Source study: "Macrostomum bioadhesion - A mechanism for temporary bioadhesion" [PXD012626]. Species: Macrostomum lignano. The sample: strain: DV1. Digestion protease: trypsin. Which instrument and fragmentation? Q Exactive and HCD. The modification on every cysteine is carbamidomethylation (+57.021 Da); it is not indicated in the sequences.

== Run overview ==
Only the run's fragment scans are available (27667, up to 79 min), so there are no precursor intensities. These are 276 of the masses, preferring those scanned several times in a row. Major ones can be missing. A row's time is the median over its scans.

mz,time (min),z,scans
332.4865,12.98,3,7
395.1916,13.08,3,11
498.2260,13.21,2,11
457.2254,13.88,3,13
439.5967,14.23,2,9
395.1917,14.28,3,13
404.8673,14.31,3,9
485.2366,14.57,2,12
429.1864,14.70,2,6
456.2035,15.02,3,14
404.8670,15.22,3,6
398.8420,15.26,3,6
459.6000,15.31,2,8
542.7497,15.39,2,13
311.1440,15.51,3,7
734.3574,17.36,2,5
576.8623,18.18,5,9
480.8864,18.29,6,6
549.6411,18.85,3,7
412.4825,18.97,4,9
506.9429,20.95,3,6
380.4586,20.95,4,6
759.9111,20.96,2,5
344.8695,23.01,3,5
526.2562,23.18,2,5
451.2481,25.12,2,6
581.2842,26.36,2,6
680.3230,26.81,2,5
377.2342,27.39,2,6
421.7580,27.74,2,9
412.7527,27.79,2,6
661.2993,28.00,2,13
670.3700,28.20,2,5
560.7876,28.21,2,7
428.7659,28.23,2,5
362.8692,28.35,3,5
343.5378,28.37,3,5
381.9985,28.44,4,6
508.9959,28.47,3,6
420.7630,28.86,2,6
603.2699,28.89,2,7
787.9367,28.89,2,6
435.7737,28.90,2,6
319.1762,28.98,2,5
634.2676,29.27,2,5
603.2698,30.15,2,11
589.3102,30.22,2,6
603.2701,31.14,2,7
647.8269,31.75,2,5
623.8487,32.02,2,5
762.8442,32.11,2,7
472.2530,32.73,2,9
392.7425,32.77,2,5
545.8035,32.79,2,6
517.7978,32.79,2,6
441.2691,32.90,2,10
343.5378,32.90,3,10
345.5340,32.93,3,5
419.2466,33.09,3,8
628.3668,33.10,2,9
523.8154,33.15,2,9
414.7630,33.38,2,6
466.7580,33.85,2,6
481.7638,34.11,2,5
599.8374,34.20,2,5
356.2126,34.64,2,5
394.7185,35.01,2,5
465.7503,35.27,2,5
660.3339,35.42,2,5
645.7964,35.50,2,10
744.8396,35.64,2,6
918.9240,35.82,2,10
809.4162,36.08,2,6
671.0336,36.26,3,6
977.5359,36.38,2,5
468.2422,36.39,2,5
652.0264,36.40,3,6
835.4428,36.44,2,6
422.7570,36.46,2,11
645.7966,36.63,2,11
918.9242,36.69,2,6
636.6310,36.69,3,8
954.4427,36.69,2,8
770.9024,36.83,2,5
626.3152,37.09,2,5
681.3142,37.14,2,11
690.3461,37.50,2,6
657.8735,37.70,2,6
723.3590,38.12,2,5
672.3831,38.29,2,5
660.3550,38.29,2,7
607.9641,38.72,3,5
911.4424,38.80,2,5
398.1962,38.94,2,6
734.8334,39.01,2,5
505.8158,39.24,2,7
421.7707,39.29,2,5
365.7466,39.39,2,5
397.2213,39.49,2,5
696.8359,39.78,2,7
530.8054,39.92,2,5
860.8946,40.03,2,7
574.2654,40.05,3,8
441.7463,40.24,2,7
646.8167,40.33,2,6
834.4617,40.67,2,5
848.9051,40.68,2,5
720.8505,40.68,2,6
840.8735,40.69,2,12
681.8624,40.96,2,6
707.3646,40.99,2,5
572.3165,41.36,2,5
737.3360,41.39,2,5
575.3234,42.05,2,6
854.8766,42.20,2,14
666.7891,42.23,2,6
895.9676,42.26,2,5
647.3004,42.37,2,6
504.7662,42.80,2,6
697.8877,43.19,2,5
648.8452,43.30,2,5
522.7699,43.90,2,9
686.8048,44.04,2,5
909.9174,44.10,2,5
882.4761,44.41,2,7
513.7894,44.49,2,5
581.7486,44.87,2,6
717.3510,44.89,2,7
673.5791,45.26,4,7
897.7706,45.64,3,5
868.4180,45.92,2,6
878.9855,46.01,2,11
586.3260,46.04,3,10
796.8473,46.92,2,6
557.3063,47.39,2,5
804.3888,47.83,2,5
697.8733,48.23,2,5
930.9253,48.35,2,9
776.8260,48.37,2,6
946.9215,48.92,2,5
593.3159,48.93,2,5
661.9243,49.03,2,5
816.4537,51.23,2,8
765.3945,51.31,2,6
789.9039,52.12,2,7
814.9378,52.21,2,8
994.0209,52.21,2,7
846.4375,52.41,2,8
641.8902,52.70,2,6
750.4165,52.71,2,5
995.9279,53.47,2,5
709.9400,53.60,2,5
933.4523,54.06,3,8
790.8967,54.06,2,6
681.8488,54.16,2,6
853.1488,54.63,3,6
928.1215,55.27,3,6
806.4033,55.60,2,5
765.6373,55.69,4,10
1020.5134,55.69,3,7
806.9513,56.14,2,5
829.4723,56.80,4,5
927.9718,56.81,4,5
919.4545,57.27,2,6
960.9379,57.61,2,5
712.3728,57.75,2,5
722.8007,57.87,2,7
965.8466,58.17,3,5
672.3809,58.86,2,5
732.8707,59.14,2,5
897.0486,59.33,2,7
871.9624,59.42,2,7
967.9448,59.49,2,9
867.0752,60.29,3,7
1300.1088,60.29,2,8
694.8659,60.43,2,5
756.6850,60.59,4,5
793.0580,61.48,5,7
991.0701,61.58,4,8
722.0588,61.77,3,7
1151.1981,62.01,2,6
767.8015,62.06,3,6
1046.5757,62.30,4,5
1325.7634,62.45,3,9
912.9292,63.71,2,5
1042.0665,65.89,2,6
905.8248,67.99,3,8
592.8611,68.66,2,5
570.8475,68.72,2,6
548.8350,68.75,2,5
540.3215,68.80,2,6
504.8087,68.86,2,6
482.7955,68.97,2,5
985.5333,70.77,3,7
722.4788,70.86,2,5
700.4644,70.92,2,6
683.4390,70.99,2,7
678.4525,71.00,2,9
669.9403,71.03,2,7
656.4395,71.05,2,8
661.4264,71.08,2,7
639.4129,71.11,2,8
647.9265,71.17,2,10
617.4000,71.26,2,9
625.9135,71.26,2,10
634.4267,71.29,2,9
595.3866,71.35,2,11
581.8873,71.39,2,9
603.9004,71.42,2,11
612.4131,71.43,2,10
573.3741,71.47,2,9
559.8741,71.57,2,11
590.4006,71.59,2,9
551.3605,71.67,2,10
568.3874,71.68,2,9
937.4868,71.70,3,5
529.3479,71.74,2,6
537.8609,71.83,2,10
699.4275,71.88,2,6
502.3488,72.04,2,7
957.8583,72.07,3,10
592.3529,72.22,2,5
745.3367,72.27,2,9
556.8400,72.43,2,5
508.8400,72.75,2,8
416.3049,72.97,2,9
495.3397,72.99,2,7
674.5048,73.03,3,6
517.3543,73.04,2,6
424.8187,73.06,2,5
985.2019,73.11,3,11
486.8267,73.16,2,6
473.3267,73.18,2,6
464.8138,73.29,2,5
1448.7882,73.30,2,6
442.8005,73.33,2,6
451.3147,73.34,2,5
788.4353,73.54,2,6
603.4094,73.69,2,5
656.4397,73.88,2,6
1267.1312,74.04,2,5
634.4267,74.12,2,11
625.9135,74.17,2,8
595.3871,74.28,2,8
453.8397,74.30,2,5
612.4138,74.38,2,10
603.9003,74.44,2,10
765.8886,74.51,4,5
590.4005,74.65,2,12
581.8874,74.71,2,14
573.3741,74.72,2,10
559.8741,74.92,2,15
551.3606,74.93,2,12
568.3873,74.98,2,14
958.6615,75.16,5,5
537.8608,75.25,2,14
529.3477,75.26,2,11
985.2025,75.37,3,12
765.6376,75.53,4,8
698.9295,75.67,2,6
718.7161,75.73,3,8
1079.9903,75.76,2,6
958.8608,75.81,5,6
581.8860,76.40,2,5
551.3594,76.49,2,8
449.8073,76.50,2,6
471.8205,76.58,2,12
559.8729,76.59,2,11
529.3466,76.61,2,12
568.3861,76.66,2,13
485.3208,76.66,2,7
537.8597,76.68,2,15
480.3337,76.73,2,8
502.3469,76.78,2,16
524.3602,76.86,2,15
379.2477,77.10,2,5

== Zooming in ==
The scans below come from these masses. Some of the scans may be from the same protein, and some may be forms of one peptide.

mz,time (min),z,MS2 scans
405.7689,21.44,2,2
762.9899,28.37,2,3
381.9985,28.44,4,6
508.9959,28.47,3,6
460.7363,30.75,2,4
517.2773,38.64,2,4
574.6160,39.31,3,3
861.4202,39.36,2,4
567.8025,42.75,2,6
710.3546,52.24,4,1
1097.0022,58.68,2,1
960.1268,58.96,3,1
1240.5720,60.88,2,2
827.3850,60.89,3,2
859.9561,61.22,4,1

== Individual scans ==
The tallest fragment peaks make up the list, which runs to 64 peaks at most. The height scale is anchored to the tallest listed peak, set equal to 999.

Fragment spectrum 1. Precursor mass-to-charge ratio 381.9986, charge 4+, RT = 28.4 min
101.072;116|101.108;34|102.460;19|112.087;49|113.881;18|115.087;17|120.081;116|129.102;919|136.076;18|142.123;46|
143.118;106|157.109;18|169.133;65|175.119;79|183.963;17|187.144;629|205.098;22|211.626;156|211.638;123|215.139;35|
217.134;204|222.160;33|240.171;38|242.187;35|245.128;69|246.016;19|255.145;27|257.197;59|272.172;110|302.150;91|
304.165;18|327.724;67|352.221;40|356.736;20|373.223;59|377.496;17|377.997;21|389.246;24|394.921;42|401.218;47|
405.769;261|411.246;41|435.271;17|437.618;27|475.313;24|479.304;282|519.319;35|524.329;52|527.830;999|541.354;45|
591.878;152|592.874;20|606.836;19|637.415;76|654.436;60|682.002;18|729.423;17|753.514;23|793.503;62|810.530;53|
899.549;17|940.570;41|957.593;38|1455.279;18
Peak annotations: 175.119: y1 | 272.172: y2 | 541.354: y4 | 654.436: y5 | 327.724: y5++ | 753.514: y6 | 810.530: y7 | 405.769: y7++ | 957.593: y8 | 479.304: y8++ | 527.830: y9++ | 352.221: y9+++ | 591.878: y10++ | 394.921: y10+++ | 437.618: y11+++ | 475.313: y12+++ | 356.736: y12++++ | 215.139: b2 | 157.109: y1-H2O | 255.145: y2-NH3 | 411.246: y3-NH3 | 524.329: y4-NH3 | 637.415: y5-NH3 | 793.503: y7-NH3 | 940.570: y8-NH3 | 519.319: y9-NH3++ | 187.144: a2 | 377.496: precursor-H2O++++ | 205.098: int. FG | 217.134: int. PF-CO | 242.187: int. LK | 245.128: int. PF | 257.197: int. KK | 302.150: int. PFG | 304.165: int. FGV | 373.223: int. KPF | 401.218: int. PFGV | 101.108: imm K | 112.087: imm R-NH3 | 120.081: imm F
Best match: TLKKPFGVLIRPR
Match probability: 99%
Protein: VWFD domain-containing protein (A0A1I8JE62)

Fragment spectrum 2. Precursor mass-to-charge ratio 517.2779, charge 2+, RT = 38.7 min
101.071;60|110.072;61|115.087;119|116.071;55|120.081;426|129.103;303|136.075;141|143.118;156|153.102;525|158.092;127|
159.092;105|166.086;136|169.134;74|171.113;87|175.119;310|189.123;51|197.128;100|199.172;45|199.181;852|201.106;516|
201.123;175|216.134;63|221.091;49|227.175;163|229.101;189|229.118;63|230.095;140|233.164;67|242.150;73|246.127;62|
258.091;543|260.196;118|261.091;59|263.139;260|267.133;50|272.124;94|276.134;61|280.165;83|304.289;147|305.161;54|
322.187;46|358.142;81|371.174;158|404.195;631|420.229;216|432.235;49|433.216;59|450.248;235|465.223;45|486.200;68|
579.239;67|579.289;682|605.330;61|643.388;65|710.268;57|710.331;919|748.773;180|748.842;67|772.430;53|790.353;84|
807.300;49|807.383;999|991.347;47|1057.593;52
Peak annotations: 175.119: y1 | 322.187: y2 | 450.248: y3 | 579.289: y4 | 710.331: y5 | 807.383: y6 | 404.195: y6++ | 227.175: b2 | 158.092: y1-NH3 | 305.161: y2-NH3 | 432.235: y3-H2O | 433.216: y3-NH3 | 790.353: y6-NH3 | 199.181: a2 | 201.106: int. PM-CO | 229.101: int. PM | 261.091: int. ME | 276.134: int. QF | 358.142: int. PME | 486.200: int. PMEQ | 101.071: imm Q | 120.081: imm F
Best match: LLPMEQFR
Match probability: 99%
Protein: VWFD domain-containing protein (A0A1I8JE62)

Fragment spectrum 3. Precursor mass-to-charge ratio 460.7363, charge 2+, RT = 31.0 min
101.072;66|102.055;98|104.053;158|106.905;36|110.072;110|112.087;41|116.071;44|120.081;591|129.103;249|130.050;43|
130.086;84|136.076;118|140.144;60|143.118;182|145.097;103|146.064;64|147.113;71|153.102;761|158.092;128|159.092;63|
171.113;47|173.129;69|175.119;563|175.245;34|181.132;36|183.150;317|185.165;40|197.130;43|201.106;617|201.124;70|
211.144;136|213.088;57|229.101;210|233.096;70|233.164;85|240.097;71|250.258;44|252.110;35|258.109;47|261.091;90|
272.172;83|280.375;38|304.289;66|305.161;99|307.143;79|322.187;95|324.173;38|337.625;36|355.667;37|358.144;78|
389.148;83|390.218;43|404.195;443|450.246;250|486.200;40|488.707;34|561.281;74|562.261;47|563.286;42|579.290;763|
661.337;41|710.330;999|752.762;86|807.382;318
Relative to scan 2, the neutral mass is about 113.08 Da lighter. Recurring here: scan 2's y1, y2, y3, y4, y5, y6 and y6++.
Peak annotations: 175.119: y1 | 322.187: y2 | 450.246: y3 | 579.290: y4 | 710.330: y5 | 355.667: y5++ | 807.382: y6 | 404.195: y6++ | 211.144: b2 | 158.092: y1-NH3 | 305.161: y2-NH3 | 561.281: y4-H2O | 562.261: y4-NH3 | 324.173: b3-H2O | 183.150: a2 | 201.106: int. PM-CO | 229.101: int. PM | 233.096: int. ME-CO | 240.097: int. EQ-H2O | 258.109: int. EQ | 261.091: int. ME | 358.144: int. PME | 389.148: int. MEQ | 486.200: int. PMEQ | 101.072: imm Q | 102.055: imm E | 104.053: imm M | 112.087: imm R-NH3 | 120.081: imm F
Best match: LPMEQFR
Match probability: 99%
Protein: VWFD domain-containing protein (A0A1I8JE62)

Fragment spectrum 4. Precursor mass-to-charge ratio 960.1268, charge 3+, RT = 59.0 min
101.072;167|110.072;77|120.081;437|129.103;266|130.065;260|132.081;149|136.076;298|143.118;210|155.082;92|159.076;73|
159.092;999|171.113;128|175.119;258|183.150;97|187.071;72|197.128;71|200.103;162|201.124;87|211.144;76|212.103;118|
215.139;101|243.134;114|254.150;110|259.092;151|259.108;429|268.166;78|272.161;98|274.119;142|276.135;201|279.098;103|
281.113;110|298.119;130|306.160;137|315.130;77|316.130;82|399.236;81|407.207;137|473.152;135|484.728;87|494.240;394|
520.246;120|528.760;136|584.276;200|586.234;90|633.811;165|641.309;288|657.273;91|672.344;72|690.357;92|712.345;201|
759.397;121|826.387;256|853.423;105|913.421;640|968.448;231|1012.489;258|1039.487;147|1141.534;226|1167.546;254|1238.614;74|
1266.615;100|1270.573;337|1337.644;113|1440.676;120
Peak annotations: 175.119: y1 | 306.160: y2 | 407.207: y3 | 494.240: y4 | 641.309: y5 | 712.345: y6 | 826.387: y7 | 913.421: y8 | 1012.489: y9 | 1141.534: y10 | 1270.573: y11 | 1440.676: y13 | 243.134: b2 | 399.236: b3 | 690.357: b5 | 853.423: b6 | 968.448: b7 | 484.728: b7++ | 1039.487: b8 | 520.246: b8++ | 1167.546: b9 | 584.276: b9++ | 1266.615: b10 | 633.811: b10++ | 1337.644: b11 | 672.344: b5-H2O | 215.139: a2 | 1238.614: a10 | 143.118: int. VA-CO | 159.076: int. TG | 171.113: int. VA | 187.071: int. DA | 200.103: int. AQ | 254.150: int. VAT-H2O | 259.092: int. EE | 272.161: int. VAT | 279.098: int. YD | 315.130: int. DAQ | 101.072: imm Q | 120.081: imm F | 136.076: imm Y
Best match: ELRYQYDAQVATGIEEVSNAFSTMR
Match probability: 99%
Protein: VWFD domain-containing protein (A0A1I8JE62)

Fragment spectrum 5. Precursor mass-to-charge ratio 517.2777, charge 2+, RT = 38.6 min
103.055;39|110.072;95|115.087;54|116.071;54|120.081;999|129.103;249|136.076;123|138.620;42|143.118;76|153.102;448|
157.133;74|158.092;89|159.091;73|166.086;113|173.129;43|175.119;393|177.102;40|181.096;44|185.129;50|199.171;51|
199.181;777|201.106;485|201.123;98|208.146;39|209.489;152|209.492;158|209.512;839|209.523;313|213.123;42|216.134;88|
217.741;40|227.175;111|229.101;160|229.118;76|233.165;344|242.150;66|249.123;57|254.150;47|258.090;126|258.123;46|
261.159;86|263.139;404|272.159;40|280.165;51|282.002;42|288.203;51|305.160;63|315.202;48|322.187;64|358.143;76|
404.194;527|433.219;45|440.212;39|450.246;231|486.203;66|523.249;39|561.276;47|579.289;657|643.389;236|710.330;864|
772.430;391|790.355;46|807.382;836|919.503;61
The same precursor as scan 2 and at about the same time. Recurring here: that scan's b2, y1, y2, y3, y4, y5, y6 and y6++.
Peak annotations: 175.119: y1 | 322.187: y2 | 450.246: y3 | 579.289: y4 | 710.330: y5 | 807.382: y6 | 404.194: y6++ | 227.175: b2 | 158.092: y1-NH3 | 305.160: y2-NH3 | 433.219: y3-NH3 | 561.276: y4-H2O | 790.355: y6-NH3 | 199.181: a2 | 201.106: int. PM-CO | 229.101: int. PM | 358.143: int. PME | 486.203: int. PMEQ | 120.081: imm F
Best match: LLPMEQFR
Match probability: 99%
Protein: VWFD domain-containing protein (A0A1I8JE62)

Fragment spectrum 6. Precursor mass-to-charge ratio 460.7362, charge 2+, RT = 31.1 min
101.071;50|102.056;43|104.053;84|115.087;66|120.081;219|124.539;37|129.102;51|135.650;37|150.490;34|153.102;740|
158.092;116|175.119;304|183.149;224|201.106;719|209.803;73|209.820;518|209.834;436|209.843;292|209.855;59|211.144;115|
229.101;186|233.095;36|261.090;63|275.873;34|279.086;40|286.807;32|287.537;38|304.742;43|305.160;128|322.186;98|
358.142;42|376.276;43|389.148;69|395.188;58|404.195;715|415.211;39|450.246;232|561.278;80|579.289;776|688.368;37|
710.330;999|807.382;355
The same precursor as scan 3 and at about the same time. Recurring here: scan 3's b2, y1, y2, y3, y4, y5, y6 and y6++.
Peak annotations: 175.119: y1 | 322.186: y2 | 450.246: y3 | 579.289: y4 | 710.330: y5 | 807.382: y6 | 404.195: y6++ | 211.144: b2 | 158.092: y1-NH3 | 305.160: y2-NH3 | 561.278: y4-H2O | 395.188: y6-H2O++ | 183.149: a2 | 201.106: int. PM-CO | 229.101: int. PM | 233.095: int. ME-CO | 261.090: int. ME | 358.142: int. PME | 389.148: int. MEQ | 101.071: imm Q | 102.056: imm E | 104.053: imm M | 120.081: imm F
Best match: LPMEQFR
Match probability: 99%
Protein: VWFD domain-containing protein (A0A1I8JE62)

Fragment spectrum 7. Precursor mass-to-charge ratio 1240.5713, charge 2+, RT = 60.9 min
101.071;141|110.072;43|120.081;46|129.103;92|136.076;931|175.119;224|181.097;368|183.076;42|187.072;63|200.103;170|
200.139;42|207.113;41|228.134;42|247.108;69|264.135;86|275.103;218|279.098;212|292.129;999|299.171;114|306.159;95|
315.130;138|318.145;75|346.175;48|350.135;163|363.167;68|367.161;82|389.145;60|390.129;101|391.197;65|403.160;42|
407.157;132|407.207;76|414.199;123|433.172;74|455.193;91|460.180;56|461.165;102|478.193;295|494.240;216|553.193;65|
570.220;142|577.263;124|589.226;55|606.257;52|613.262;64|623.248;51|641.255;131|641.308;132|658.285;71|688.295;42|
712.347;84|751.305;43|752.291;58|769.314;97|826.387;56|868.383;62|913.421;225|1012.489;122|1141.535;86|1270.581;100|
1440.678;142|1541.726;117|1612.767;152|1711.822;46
Against scan 4, the neutral mass is about 398.23 Da lighter. Shared peaks include scan 4's y5, y6, y7, y8, y9, y10, y11 and y13. Shifted by that mass: scan 4's b5 to 292.129 (b2 here), b6 to 455.193 (b3 here), b7 to 570.220 (b4 here), b8 to 641.255 (b5 here), b9 to 769.314 (b6 here).
Peak annotations: 175.119: y1 | 306.159: y2 | 407.207: y3 | 494.240: y4 | 641.308: y5 | 712.347: y6 | 826.387: y7 | 913.421: y8 | 1012.489: y9 | 1141.535: y10 | 1270.581: y11 | 1440.678: y13 | 1541.726: y14 | 1612.767: y15 | 1711.822: y16 | 292.129: b2 | 455.193: b3 | 570.220: b4 | 641.255: b5 | 769.314: b6 | 868.383: b7 | 275.103: b2-NH3 | 553.193: b4-NH3 | 623.248: b5-H2O | 751.305: b6-H2O | 752.291: b6-NH3 | 264.135: a2 | 613.262: a5 | 187.072: int. DA | 200.103: int. AQ | 200.139: int. QV-CO | 228.134: int. QV | 279.098: int. YD | 299.171: int. AQV | 315.130: int. DAQ | 350.135: int. YDA | 407.157: int. QYD | 414.199: int. DAQV | 478.193: int. QYDA | 101.071: imm Q | 120.081: imm F | 136.076: imm Y
Best match: YQYDAQVATGIEEVSNAFSTMR
Match probability: 99%
Protein: VWFD domain-containing protein (A0A1I8JE62)

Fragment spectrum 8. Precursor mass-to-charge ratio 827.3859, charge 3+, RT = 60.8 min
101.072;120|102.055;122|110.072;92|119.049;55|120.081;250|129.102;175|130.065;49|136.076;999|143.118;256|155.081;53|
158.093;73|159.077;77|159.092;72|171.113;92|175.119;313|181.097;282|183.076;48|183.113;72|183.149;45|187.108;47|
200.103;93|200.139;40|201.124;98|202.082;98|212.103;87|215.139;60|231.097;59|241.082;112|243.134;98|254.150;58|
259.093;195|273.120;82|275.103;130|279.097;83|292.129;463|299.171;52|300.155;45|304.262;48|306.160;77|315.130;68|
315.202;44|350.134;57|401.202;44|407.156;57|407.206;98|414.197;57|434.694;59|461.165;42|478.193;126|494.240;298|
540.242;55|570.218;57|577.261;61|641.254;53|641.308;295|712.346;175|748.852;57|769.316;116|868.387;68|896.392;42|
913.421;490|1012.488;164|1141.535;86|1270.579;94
Same neutral mass as scan 7, at another charge and at about the same time. The peaks in common include that scan's y3, y4, y5, y6, y8, y9, y10 and y11.
Peak annotations: 175.119: y1 | 306.160: y2 | 407.206: y3 | 494.240: y4 | 641.308: y5 | 712.346: y6 | 913.421: y8 | 1012.488: y9 | 1141.535: y10 | 1270.579: y11 | 292.129: b2 | 570.218: b4 | 641.254: b5 | 769.316: b6 | 868.387: b7 | 158.093: y1-NH3 | 896.392: y8-NH3 | 275.103: b2-NH3 | 143.118: int. VA-CO | 159.077: int. TG | 171.113: int. VA | 187.108: int. VS | 200.103: int. AQ | 202.082: int. SN | 215.139: int. IE-CO | 231.097: int. EE-CO | 241.082: int. EE-H2O | 243.134: int. IE | 259.093: int. EE | 273.120: int. SNA | 279.097: int. YD | 299.171: int. AQV | 300.155: int. GIE | 315.130: int. DAQ | 350.134: int. YDA | 401.202: int. TGIE | 407.156: int. QYD | 414.197: int. DAQV | 478.193: int. QYDA | 101.072: imm Q | 102.055: imm E | 120.081: imm F | 136.076: imm Y
Best match: YQYDAQVATGIEEVSNAFSTMR
Match probability: 99%
Protein: VWFD domain-containing protein (A0A1I8JE62)

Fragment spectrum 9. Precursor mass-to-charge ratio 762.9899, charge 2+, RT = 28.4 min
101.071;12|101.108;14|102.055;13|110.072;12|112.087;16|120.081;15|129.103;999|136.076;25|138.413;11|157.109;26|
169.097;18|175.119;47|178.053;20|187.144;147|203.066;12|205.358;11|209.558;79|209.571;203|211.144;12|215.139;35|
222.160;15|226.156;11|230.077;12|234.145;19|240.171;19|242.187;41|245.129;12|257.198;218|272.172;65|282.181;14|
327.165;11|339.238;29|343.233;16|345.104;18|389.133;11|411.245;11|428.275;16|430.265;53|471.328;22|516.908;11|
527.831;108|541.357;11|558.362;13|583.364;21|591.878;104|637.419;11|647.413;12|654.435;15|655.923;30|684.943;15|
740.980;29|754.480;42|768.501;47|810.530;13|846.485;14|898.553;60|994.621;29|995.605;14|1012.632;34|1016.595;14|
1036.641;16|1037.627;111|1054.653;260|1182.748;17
The same neutral mass as scan 1, at another charge and at about the same time. Shared peaks include that scan's b2, y1, y2, y4, y5, y7, y9++ and y10++.
Peak annotations: 175.119: y1 | 272.172: y2 | 428.275: y3 | 541.357: y4 | 654.435: y5 | 810.530: y7 | 1054.653: y9 | 527.831: y9++ | 1182.748: y10 | 591.878: y10++ | 655.923: y11++ | 215.139: b2 | 343.233: b3 | 471.328: b4 | 157.109: y1-H2O | 411.245: y3-NH3 | 637.419: y5-NH3 | 1037.627: y9-NH3 | 583.364: y10-NH3++ | 647.413: y11-NH3++ | 187.144: a2 | 754.480: precursor-NH3++ | 101.108: imm K | 112.087: imm R-NH3 | 120.081: imm F
Best match: TLKKPFGVLIRPR
Match probability: 99%
Protein: VWFD domain-containing protein (A0A1I8JE62)

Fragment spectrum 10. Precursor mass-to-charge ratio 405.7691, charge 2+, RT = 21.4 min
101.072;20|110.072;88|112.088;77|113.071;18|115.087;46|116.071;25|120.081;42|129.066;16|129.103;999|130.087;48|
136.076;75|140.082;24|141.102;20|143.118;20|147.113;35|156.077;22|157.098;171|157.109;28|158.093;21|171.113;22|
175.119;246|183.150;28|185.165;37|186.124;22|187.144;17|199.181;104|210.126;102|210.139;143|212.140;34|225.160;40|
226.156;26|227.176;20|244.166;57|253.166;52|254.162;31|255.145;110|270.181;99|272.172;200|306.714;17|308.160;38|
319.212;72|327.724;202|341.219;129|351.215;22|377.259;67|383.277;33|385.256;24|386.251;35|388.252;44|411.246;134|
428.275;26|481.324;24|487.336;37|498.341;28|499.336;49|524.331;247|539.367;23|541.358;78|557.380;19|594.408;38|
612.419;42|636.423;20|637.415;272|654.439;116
Compared with scan 9, this peptide measures about 714.44 Da lighter. The peaks in common include that scan's y1, y2, y3, y4 and y5.
Peak annotations: 175.119: y1 | 272.172: y2 | 428.275: y3 | 541.358: y4 | 654.439: y5 | 327.724: y5++ | 377.259: y6++ | 157.098: b2 | 270.181: b3 | 539.367: b5 | 636.423: b6 | 157.109: y1-H2O | 158.093: y1-NH3 | 254.162: y2-H2O | 255.145: y2-NH3 | 411.246: y3-NH3 | 524.331: y4-NH3 | 637.415: y5-NH3 | 319.212: y5-NH3++ | 129.103: a2 | 199.181: int. LI-CO | 227.176: int. LI | 383.277: int. LIR | 112.088: imm R-NH3
Best match: GVLIRPR
Match probability: 99%
Protein: VWFD domain-containing protein (A0A1I8JE62)

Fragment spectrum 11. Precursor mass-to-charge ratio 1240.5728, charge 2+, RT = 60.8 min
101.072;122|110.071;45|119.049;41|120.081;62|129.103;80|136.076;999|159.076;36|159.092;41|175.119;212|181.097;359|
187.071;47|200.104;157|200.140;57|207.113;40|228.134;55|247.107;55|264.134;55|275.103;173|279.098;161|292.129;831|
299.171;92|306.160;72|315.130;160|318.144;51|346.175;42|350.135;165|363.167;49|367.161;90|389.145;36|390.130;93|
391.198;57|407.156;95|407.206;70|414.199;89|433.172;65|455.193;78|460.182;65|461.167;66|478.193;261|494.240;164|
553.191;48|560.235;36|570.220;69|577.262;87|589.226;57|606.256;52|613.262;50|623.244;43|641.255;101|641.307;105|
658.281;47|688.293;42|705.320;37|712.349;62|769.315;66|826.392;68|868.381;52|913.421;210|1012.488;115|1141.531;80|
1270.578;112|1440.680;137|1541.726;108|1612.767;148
Same precursor as scan 7 and at about the same time. The peaks in common include scan 7's y7, y8, y9, y10, y11, y13, y14 and y15.
Peak annotations: 175.119: y1 | 306.160: y2 | 407.206: y3 | 494.240: y4 | 641.307: y5 | 712.349: y6 | 826.392: y7 | 913.421: y8 | 1012.488: y9 | 1141.531: y10 | 1270.578: y11 | 1440.680: y13 | 1541.726: y14 | 1612.767: y15 | 292.129: b2 | 455.193: b3 | 570.220: b4 | 641.255: b5 | 769.315: b6 | 868.381: b7 | 275.103: b2-NH3 | 553.191: b4-NH3 | 623.244: b5-H2O | 264.134: a2 | 613.262: a5 | 159.076: int. TG | 187.071: int. DA | 200.104: int. AQ | 200.140: int. QV-CO | 228.134: int. QV | 279.098: int. YD | 299.171: int. AQV | 315.130: int. DAQ | 350.135: int. YDA | 407.156: int. QYD | 414.199: int. DAQV | 478.193: int. QYDA | 101.072: imm Q | 120.081: imm F | 136.076: imm Y
Best match: YQYDAQVATGIEEVSNAFSTMR
Match probability: 99%
Protein: VWFD domain-containing protein (A0A1I8JE62)

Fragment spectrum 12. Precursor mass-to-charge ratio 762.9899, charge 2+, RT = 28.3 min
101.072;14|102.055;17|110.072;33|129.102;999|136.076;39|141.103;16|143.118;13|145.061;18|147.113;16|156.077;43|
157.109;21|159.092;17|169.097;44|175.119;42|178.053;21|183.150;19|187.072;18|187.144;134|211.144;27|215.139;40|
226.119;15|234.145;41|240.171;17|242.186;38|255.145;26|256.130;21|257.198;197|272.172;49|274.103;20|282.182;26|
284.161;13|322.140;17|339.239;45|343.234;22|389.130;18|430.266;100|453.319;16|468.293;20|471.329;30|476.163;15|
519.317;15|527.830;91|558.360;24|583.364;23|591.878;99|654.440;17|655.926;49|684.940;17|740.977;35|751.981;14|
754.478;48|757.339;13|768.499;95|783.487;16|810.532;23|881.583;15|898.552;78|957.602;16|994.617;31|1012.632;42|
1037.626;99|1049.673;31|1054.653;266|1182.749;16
The same precursor as scan 9 and at about the same time. Shared peaks include scan 9's y2, y5, y7, y9, y9++, y10, y10++ and y11++.
Peak annotations: 175.119: y1 | 272.172: y2 | 654.440: y5 | 810.532: y7 | 957.602: y8 | 1054.653: y9 | 527.830: y9++ | 1182.749: y10 | 591.878: y10++ | 655.926: y11++ | 215.139: b2 | 343.234: b3 | 471.329: b4 | 157.109: y1-H2O | 255.145: y2-NH3 | 1037.626: y9-NH3 | 519.317: y9-NH3++ | 583.364: y10-NH3++ | 453.319: b4-H2O | 187.144: a2 | 754.478: precursor-NH3++
Best match: TLKKPFGVLIRPR
Match probability: 99%
Protein: VWFD domain-containing protein (A0A1I8JE62)

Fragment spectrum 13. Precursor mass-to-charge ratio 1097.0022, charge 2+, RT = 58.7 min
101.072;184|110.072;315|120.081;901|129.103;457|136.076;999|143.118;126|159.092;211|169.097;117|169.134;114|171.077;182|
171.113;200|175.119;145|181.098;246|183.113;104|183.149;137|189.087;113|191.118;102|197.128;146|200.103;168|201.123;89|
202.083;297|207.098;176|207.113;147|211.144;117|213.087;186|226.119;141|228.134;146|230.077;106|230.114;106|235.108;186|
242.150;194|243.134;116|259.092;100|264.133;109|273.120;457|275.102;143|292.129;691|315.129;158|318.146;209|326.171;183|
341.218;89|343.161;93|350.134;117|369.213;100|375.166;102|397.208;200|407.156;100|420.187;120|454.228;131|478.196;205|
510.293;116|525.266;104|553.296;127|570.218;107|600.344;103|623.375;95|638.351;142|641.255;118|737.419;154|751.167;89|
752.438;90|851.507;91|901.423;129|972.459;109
Compared with scan 7, this peptide measures about 287.14 Da lighter. The peaks in common include scan 7's b2, b4 and b5. Moved by the same mass: that scan's y4 to 207.098 (y2 here).
Peak annotations: 207.098: y2 | 292.129: b2 | 570.218: b4 | 641.255: b5 | 189.087: y2-H2O | 275.102: b2-NH3 | 264.133: a2 | 230.114: int. ATG | 273.120: int. SNA | 315.129: int. DAQ | 350.134: int. YDA | 407.156: int. QYD | 420.187: int. SNAF | 478.196: int. QYDA | 101.072: imm Q | 120.081: imm F | 136.076: imm Y
Best match: YQYDAQVATGIEEVSNAFST
Match probability: 60%
Competing matches: something unlisted (40%)
Protein: VWFD domain-containing protein (A0A1I8JE62), if the peptide is right

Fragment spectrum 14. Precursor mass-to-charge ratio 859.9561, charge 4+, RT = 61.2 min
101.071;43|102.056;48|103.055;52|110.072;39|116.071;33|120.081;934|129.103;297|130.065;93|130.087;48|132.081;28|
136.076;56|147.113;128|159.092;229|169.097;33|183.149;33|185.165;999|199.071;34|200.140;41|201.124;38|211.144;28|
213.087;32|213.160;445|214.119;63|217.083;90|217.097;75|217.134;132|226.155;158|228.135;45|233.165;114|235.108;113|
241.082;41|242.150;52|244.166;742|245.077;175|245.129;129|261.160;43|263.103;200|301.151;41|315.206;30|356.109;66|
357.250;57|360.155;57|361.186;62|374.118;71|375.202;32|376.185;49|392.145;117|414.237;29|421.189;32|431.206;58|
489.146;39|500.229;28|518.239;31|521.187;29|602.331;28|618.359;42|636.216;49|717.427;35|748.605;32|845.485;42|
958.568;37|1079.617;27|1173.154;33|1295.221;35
Peak annotations: 147.113: y1 | 244.166: y2 | 357.250: y3 | 618.359: y5 | 717.427: y6 | 845.485: y7 | 958.568: y8 | 1079.617: y19++ | 213.160: b2 | 129.103: y1-H2O | 130.087: y1-NH3 | 226.155: y2-H2O | 185.165: a2 | 183.149: int. IP-CO | 200.140: int. NI-CO | 201.124: int. LS | 211.144: int. IP | 213.087: int. DP | 214.119: int. VN | 217.083: int. DE-CO | 217.134: int. PF-CO | 228.135: int. NI | 233.165: int. LF-CO | 235.108: int. FD-CO | 242.150: int. LQ | 245.077: int. DE | 245.129: int. PF | 261.160: int. LF | 263.103: int. FD | 301.151: int. SVN | 356.109: int. DEE-H2O | 360.155: int. DPF | 361.186: int. VNF | 374.118: int. DEE | 375.202: int. NFI | 376.185: int. LFD | 392.145: int. FDE | 421.189: int. FWS | 431.206: int. PFW | 489.146: int. DEED | 518.239: int. PFWS | 521.187: int. FDEE | 101.071: imm Q | 102.056: imm E | 120.081: imm F | 159.092: imm W
Best match: VLFDEEDPFWSVNIKKGCLSLLQVNFIPK isolated at M+1
Match probability: 85%
Competing matches: something unlisted (15%)
Protein: VWFD domain-containing protein (A0A1I8JE62)

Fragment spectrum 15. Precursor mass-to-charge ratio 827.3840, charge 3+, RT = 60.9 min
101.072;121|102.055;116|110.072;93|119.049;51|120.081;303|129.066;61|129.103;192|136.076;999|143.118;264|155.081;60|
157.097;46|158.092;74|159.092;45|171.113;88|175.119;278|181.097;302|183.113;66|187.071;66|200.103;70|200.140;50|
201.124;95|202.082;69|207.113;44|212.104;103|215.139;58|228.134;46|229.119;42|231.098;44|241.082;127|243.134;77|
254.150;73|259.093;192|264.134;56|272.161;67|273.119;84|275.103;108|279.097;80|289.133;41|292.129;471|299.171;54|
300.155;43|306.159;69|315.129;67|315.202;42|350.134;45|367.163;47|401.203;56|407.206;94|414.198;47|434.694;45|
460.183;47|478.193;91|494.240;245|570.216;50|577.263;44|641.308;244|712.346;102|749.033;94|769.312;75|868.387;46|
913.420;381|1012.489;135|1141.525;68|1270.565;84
Same neutral mass as scan 11, in a different charge state and at about the same time. The peaks in common include scan 11's y3, y4, y5, y6, y8, y9, y10 and y11.
Peak annotations: 175.119: y1 | 306.159: y2 | 407.206: y3 | 494.240: y4 | 641.308: y5 | 712.346: y6 | 913.420: y8 | 1012.489: y9 | 1141.525: y10 | 1270.565: y11 | 292.129: b2 | 570.216: b4 | 769.312: b6 | 868.387: b7 | 158.092: y1-NH3 | 289.133: y2-NH3 | 275.103: b2-NH3 | 264.134: a2 | 143.118: int. VA-CO | 171.113: int. VA | 187.071: int. DA | 200.103: int. AQ | 200.140: int. QV-CO | 201.124: int. EV-CO | 202.082: int. SN | 215.139: int. IE-CO | 228.134: int. QV | 229.119: int. EV | 231.098: int. EE-CO | 241.082: int. EE-H2O | 243.134: int. IE | 254.150: int. VAT-H2O | 259.093: int. EE | 272.161: int. VAT | 273.119: int. SNA | 279.097: int. YD | 299.171: int. AQV | 300.155: int. GIE | 315.129: int. DAQ | 350.134: int. YDA | 401.203: int. TGIE | 414.198: int. DAQV | 478.193: int. QYDA | 101.072: imm Q | 102.055: imm E | 120.081: imm F | 136.076: imm Y
Best match: YQYDAQVATGIEEVSNAFSTMR
Match probability: 99%
Protein: VWFD domain-containing protein (A0A1I8JE62)

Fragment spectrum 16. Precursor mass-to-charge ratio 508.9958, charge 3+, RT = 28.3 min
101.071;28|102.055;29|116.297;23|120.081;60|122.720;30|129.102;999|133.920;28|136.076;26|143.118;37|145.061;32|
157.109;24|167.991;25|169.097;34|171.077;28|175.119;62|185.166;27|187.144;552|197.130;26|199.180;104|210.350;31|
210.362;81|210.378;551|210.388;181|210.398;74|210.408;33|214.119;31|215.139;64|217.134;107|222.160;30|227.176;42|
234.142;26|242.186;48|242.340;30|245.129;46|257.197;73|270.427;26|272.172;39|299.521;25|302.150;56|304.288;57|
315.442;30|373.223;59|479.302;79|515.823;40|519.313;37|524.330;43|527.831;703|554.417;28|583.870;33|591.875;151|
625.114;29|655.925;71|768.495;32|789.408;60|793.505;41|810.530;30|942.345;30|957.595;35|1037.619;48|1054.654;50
The same neutral mass as scan 1, in a different charge state and at about the same time. Recurring here: that scan's b2, y1, y2, y7, y8, y8++, y9++ and y10++.
Peak annotations: 175.119: y1 | 272.172: y2 | 810.530: y7 | 957.595: y8 | 479.302: y8++ | 1054.654: y9 | 527.831: y9++ | 591.875: y10++ | 655.925: y11++ | 215.139: b2 | 157.109: y1-H2O | 524.330: y4-NH3 | 793.505: y7-NH3 | 1037.619: y9-NH3 | 519.313: y9-NH3++ | 197.130: b2-H2O | 187.144: a2 | 302.150: int. PFG | 373.223: int. KPF | 120.081: imm F
Best match: TLKKPFGVLIRPR
Match probability: 99%
Protein: VWFD domain-containing protein (A0A1I8JE62)

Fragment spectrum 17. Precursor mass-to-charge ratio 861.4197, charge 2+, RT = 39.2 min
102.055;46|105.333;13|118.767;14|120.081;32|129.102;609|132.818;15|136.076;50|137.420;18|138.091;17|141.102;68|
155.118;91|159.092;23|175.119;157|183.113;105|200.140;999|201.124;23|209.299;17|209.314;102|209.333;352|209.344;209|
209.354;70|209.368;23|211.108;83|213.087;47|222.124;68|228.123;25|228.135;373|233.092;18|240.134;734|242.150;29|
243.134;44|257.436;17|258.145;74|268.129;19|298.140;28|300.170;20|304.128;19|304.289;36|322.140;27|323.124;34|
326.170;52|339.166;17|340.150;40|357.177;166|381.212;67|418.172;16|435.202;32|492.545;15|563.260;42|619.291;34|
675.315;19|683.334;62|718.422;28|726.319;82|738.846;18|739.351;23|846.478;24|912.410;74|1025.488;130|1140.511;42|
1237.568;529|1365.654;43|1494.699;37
Peak annotations: 175.119: y1 | 435.202: y3 | 563.260: y4 | 726.319: y5 | 912.410: y6 | 1025.488: y7 | 1140.511: y8 | 1237.568: y9 | 619.291: y9++ | 1365.654: y10 | 683.334: y10++ | 1494.699: y11 | 228.135: b2 | 357.177: b3 | 418.172: y3-NH3 | 738.846: y11-H2O++ | 739.351: y11-NH3++ | 211.108: b2-NH3 | 339.166: b3-H2O | 340.150: b3-NH3 | 200.140: a2 | 213.087: int. PD | 240.134: int. EK-H2O | 243.134: int. IE | 258.145: int. EK | 300.170: int. LW | 326.170: int. PDL | 675.315: int. PDLWY | 102.055: imm E | 136.076: imm Y | 159.092: imm W
Best match: NIEKPDLWYQMER
Match probability: 99%
Protein: VWFD domain-containing protein (A0A1I8JE62)

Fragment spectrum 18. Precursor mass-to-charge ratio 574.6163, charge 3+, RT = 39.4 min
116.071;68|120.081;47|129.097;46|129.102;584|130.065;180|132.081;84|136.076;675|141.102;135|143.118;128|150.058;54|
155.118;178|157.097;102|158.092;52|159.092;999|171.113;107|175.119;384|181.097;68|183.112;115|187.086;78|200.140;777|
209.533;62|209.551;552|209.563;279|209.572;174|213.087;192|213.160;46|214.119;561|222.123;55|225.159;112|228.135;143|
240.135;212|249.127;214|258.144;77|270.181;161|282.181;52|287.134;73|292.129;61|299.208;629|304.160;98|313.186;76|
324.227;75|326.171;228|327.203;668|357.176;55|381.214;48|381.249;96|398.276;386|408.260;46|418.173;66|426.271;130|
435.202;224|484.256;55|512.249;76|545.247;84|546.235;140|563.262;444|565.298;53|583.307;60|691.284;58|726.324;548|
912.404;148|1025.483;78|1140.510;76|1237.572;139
Same neutral mass as scan 17, in a different charge state and at about the same time. Shared peaks include that scan's y1, y3, y4, y5, y6, y7, y8 and y9.
Peak annotations: 175.119: y1 | 304.160: y2 | 435.202: y3 | 563.262: y4 | 726.324: y5 | 912.404: y6 | 1025.483: y7 | 1140.510: y8 | 1237.572: y9 | 228.135: b2 | 357.176: b3 | 158.092: y1-NH3 | 287.134: y2-NH3 | 418.173: y3-NH3 | 545.247: y4-H2O | 546.235: y4-NH3 | 565.298: b5-NH3 | 200.140: a2 | 213.087: int. PD | 240.135: int. EK-H2O | 258.144: int. EK | 292.129: int. YQ | 326.171: int. PDL | 512.249: int. PDLW | 136.076: imm Y | 159.092: imm W
Best match: NIEKPDLWYQMER
Match probability: 99%
Protein: VWFD domain-containing protein (A0A1I8JE62)

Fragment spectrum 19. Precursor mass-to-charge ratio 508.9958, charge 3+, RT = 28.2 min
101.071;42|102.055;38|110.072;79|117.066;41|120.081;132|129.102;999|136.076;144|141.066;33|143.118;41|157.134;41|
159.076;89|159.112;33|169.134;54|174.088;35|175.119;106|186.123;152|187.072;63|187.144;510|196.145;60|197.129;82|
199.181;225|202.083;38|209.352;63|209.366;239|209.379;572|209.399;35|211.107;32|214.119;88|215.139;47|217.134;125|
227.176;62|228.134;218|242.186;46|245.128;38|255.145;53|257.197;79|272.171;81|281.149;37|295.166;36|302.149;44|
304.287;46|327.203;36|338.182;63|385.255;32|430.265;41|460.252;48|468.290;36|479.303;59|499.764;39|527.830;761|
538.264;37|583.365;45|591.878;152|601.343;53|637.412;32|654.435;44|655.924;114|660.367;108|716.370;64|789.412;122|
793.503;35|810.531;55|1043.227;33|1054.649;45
Same precursor as scan 16 and at about the same time. Shared peaks include scan 16's y1, y2, y7, y8++, y9, y9++, y10++ and y11++.
Peak annotations: 175.119: y1 | 272.171: y2 | 654.435: y5 | 810.531: y7 | 479.303: y8++ | 1054.649: y9 | 527.830: y9++ | 591.878: y10++ | 655.924: y11++ | 215.139: b2 | 255.145: y2-NH3 | 637.412: y5-NH3 | 793.503: y7-NH3 | 583.365: y10-NH3++ | 197.129: b2-H2O | 187.144: a2 | 302.149: int. PFG | 120.081: imm F
Best match: TLKKPFGVLIRPR
Match probability: 99%
Protein: VWFD domain-containing protein (A0A1I8JE62)

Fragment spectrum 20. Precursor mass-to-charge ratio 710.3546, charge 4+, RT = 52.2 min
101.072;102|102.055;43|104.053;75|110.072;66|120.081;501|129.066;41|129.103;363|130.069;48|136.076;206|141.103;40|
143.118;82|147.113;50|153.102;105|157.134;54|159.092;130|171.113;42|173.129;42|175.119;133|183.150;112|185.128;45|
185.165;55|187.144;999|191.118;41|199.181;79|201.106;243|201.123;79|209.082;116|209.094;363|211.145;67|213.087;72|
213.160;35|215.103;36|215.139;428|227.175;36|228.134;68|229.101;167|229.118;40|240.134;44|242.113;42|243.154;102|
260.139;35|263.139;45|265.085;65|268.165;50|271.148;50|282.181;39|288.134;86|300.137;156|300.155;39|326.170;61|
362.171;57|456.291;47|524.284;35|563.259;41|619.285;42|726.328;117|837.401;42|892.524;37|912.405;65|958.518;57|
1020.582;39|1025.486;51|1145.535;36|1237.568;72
Compared with scan 18, this peptide measures about 1116.56 Da heavier. The peaks in common include scan 18's y1, y4, y5, y6, y7 and y9.
Peak annotations: 175.119: y1 | 563.259: y4 | 726.328: y5 | 912.405: y6 | 1025.486: y7 | 1237.568: y9 | 619.285: y9++ | 215.139: b2 | 187.144: a2 | 183.150: int. LP-CO | 199.181: int. LL-CO | 201.106: int. PM-CO | 201.123: int. N[+0.9840]I-CO | 211.145: int. LP | 213.087: int. PD | 227.175: int. LL | 229.101: int. PM | 229.118: int. N[+0.9840]I | 326.170: int. PDL | 101.072: imm Q | 102.055: imm E | 104.053: imm M | 120.081: imm F | 136.076: imm Y | 159.092: imm W
Best match: TLLPMEQFRN[+0.9840]IEKPDLWYQMER
Match probability: 70%
Competing matches: TLLPMEQ[+0.9840]FRNIEKPDLWYQMER (15%); something unlisted (15%)
Protein: VWFD domain-containing protein (A0A1I8JE62)

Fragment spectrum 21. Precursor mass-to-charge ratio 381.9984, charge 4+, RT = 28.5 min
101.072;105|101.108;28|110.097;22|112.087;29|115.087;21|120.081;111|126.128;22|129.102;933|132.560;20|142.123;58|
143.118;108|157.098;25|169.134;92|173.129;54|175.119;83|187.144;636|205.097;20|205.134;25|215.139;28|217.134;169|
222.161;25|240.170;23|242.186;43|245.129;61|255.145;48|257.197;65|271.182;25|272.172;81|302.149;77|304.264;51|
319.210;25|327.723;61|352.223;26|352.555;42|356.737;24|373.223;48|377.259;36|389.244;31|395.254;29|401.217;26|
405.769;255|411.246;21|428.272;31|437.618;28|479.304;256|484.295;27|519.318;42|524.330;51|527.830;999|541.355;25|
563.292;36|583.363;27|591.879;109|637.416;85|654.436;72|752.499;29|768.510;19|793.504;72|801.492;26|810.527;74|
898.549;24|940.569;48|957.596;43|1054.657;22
Same neutral mass as scan 9, in a different charge state and at about the same time. The peaks in common include that scan's y2, y3, y4, y5, y7, y9, y9++ and y10++.
Peak annotations: 175.119: y1 | 272.172: y2 | 428.272: y3 | 541.355: y4 | 271.182: y4++ | 654.436: y5 | 327.723: y5++ | 377.259: y6++ | 810.527: y7 | 405.769: y7++ | 957.596: y8 | 479.304: y8++ | 1054.657: y9 | 527.830: y9++ | 352.223: y9+++ | 591.879: y10++ | 437.618: y11+++ | 356.737: y12++++ | 215.139: b2 | 255.145: y2-NH3 | 411.246: y3-NH3 | 524.330: y4-NH3 | 637.416: y5-NH3 | 319.210: y5-NH3++ | 793.504: y7-NH3 | 940.569: y8-NH3 | 519.318: y9-NH3++ | 583.363: y10-NH3++ | 187.144: a2 | 129.102: int. GV-CO | 157.098: int. GV | 205.097: int. FG | 217.134: int. PF-CO | 242.186: int. LK | 245.129: int. PF | 257.197: int. KK | 302.149: int. PFG | 373.223: int. KPF | 401.217: int. PFGV | 101.108: imm K | 112.087: imm R-NH3 | 120.081: imm F
Best match: TLKKPFGVLIRPR
Match probability: 99%
Protein: VWFD domain-containing protein (A0A1I8JE62)

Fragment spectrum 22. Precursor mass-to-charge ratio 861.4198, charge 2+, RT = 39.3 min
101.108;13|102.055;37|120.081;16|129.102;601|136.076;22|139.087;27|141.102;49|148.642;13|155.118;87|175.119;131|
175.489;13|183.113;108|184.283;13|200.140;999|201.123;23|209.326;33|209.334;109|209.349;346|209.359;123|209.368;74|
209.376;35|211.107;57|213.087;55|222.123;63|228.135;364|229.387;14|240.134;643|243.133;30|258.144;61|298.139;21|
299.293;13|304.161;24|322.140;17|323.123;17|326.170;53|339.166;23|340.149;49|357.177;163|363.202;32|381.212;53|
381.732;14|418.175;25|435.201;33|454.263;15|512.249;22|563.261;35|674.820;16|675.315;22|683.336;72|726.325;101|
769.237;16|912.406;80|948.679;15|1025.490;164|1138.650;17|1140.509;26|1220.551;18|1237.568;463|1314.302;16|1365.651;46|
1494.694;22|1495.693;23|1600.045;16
The same precursor as scan 17 and at about the same time. The peaks in common include that scan's y5, y6, y7, y8, y9, y10, y10++ and y11.
Peak annotations: 175.119: y1 | 304.161: y2 | 435.201: y3 | 563.261: y4 | 726.325: y5 | 912.406: y6 | 1025.490: y7 | 1140.509: y8 | 1237.568: y9 | 1365.651: y10 | 683.336: y10++ | 1494.694: y11 | 228.135: b2 | 357.177: b3 | 418.175: y3-NH3 | 1220.551: y9-NH3 | 674.820: y10-NH3++ | 211.107: b2-NH3 | 339.166: b3-H2O | 340.149: b3-NH3 | 200.140: a2 | 213.087: int. PD | 240.134: int. EK-H2O | 243.133: int. IE | 258.144: int. EK | 326.170: int. PDL | 454.263: int. KPDL | 512.249: int. PDLW | 675.315: int. PDLWY | 101.108: imm K | 102.055: imm E | 136.076: imm Y | 1495.693: y11 isotope
Best match: NIEKPDLWYQMER
Match probability: 99%
Protein: VWFD domain-containing protein (A0A1I8JE62)

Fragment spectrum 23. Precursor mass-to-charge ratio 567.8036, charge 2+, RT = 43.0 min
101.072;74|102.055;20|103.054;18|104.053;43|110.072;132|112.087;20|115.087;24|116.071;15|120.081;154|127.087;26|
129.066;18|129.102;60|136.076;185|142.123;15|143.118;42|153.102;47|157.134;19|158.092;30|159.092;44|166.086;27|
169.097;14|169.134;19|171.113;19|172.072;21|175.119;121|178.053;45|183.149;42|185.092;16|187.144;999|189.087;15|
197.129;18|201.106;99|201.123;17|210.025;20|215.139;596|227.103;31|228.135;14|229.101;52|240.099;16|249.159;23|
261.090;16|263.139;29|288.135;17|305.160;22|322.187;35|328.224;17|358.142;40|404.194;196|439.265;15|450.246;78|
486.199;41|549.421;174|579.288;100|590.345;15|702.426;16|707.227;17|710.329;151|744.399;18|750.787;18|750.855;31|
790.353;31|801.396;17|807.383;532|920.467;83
Relative to scan 2, this peptide measures about 101.05 Da heavier. Recurring here: that scan's y1, y2, y3, y4, y5, y6 and y6++. Shifted by that mass: scan 2's b2 to 328.224 (b3 here).
Peak annotations: 175.119: y1 | 322.187: y2 | 450.246: y3 | 579.288: y4 | 710.329: y5 | 807.383: y6 | 404.194: y6++ | 920.467: y7 | 215.139: b2 | 328.224: b3 | 158.092: y1-NH3 | 305.160: y2-NH3 | 790.353: y6-NH3 | 197.129: b2-H2O | 187.144: a2 | 201.106: int. PM-CO | 229.101: int. PM | 261.090: int. ME | 358.142: int. PME | 486.199: int. PMEQ | 101.072: imm Q | 102.055: imm E | 104.053: imm M | 112.087: imm R-NH3 | 120.081: imm F
Best match: TLLPMEQFR
Match probability: 99%
Protein: VWFD domain-containing protein (A0A1I8JE62)

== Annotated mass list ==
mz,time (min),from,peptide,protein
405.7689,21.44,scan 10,GVLIRPR,VWFD domain-containing protein (A0A1I8JE62)
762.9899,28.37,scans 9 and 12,TLKKPFGVLIRPR,VWFD domain-containing protein (A0A1I8JE62)
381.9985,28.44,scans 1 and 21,TLKKPFGVLIRPR,VWFD domain-containing protein (A0A1I8JE62)
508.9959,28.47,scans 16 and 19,TLKKPFGVLIRPR,VWFD domain-containing protein (A0A1I8JE62)
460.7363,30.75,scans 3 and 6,LPMEQFR,VWFD domain-containing protein (A0A1I8JE62)
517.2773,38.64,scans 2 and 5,LLPMEQFR,VWFD domain-containing protein (A0A1I8JE62)
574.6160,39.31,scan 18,NIEKPDLWYQMER,VWFD domain-containing protein (A0A1I8JE62)
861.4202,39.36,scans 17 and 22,NIEKPDLWYQMER,VWFD domain-containing protein (A0A1I8JE62)
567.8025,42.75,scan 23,TLLPMEQFR,VWFD domain-containing protein (A0A1I8JE62)
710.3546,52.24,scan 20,TLLPMEQFRN[+0.9840]IEKPDLWYQMER (uncertain),VWFD domain-containing protein (A0A1I8JE62)
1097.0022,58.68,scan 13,YQYDAQVATGIEEVSNAFST (uncertain),"VWFD domain-containing protein (A0A1I8JE62), if the peptide is right"
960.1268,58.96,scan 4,ELRYQYDAQVATGIEEVSNAFSTMR,VWFD domain-containing protein (A0A1I8JE62)
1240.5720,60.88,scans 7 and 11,YQYDAQVATGIEEVSNAFSTMR,VWFD domain-containing protein (A0A1I8JE62)
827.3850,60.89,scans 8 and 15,YQYDAQVATGIEEVSNAFSTMR,VWFD domain-containing protein (A0A1I8JE62)
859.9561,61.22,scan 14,VLFDEEDPFWSVNIKKGCLSLLQVNFIPK isolated at M+1,VWFD domain-containing protein (A0A1I8JE62)

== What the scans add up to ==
- Scans 1, 2, 3, 4, 5, 6, 7, 8, 9, 10, 11, 12, 14, 15, 16, 17, 18, 19, 20, 21, 22 and 23: 10 peptides of VWFD domain-containing protein (A0A1I8JE62). These scans cover residues 30-54, 98-132 and 139-167 of its 2081 residues. Scan 13 may belong here too.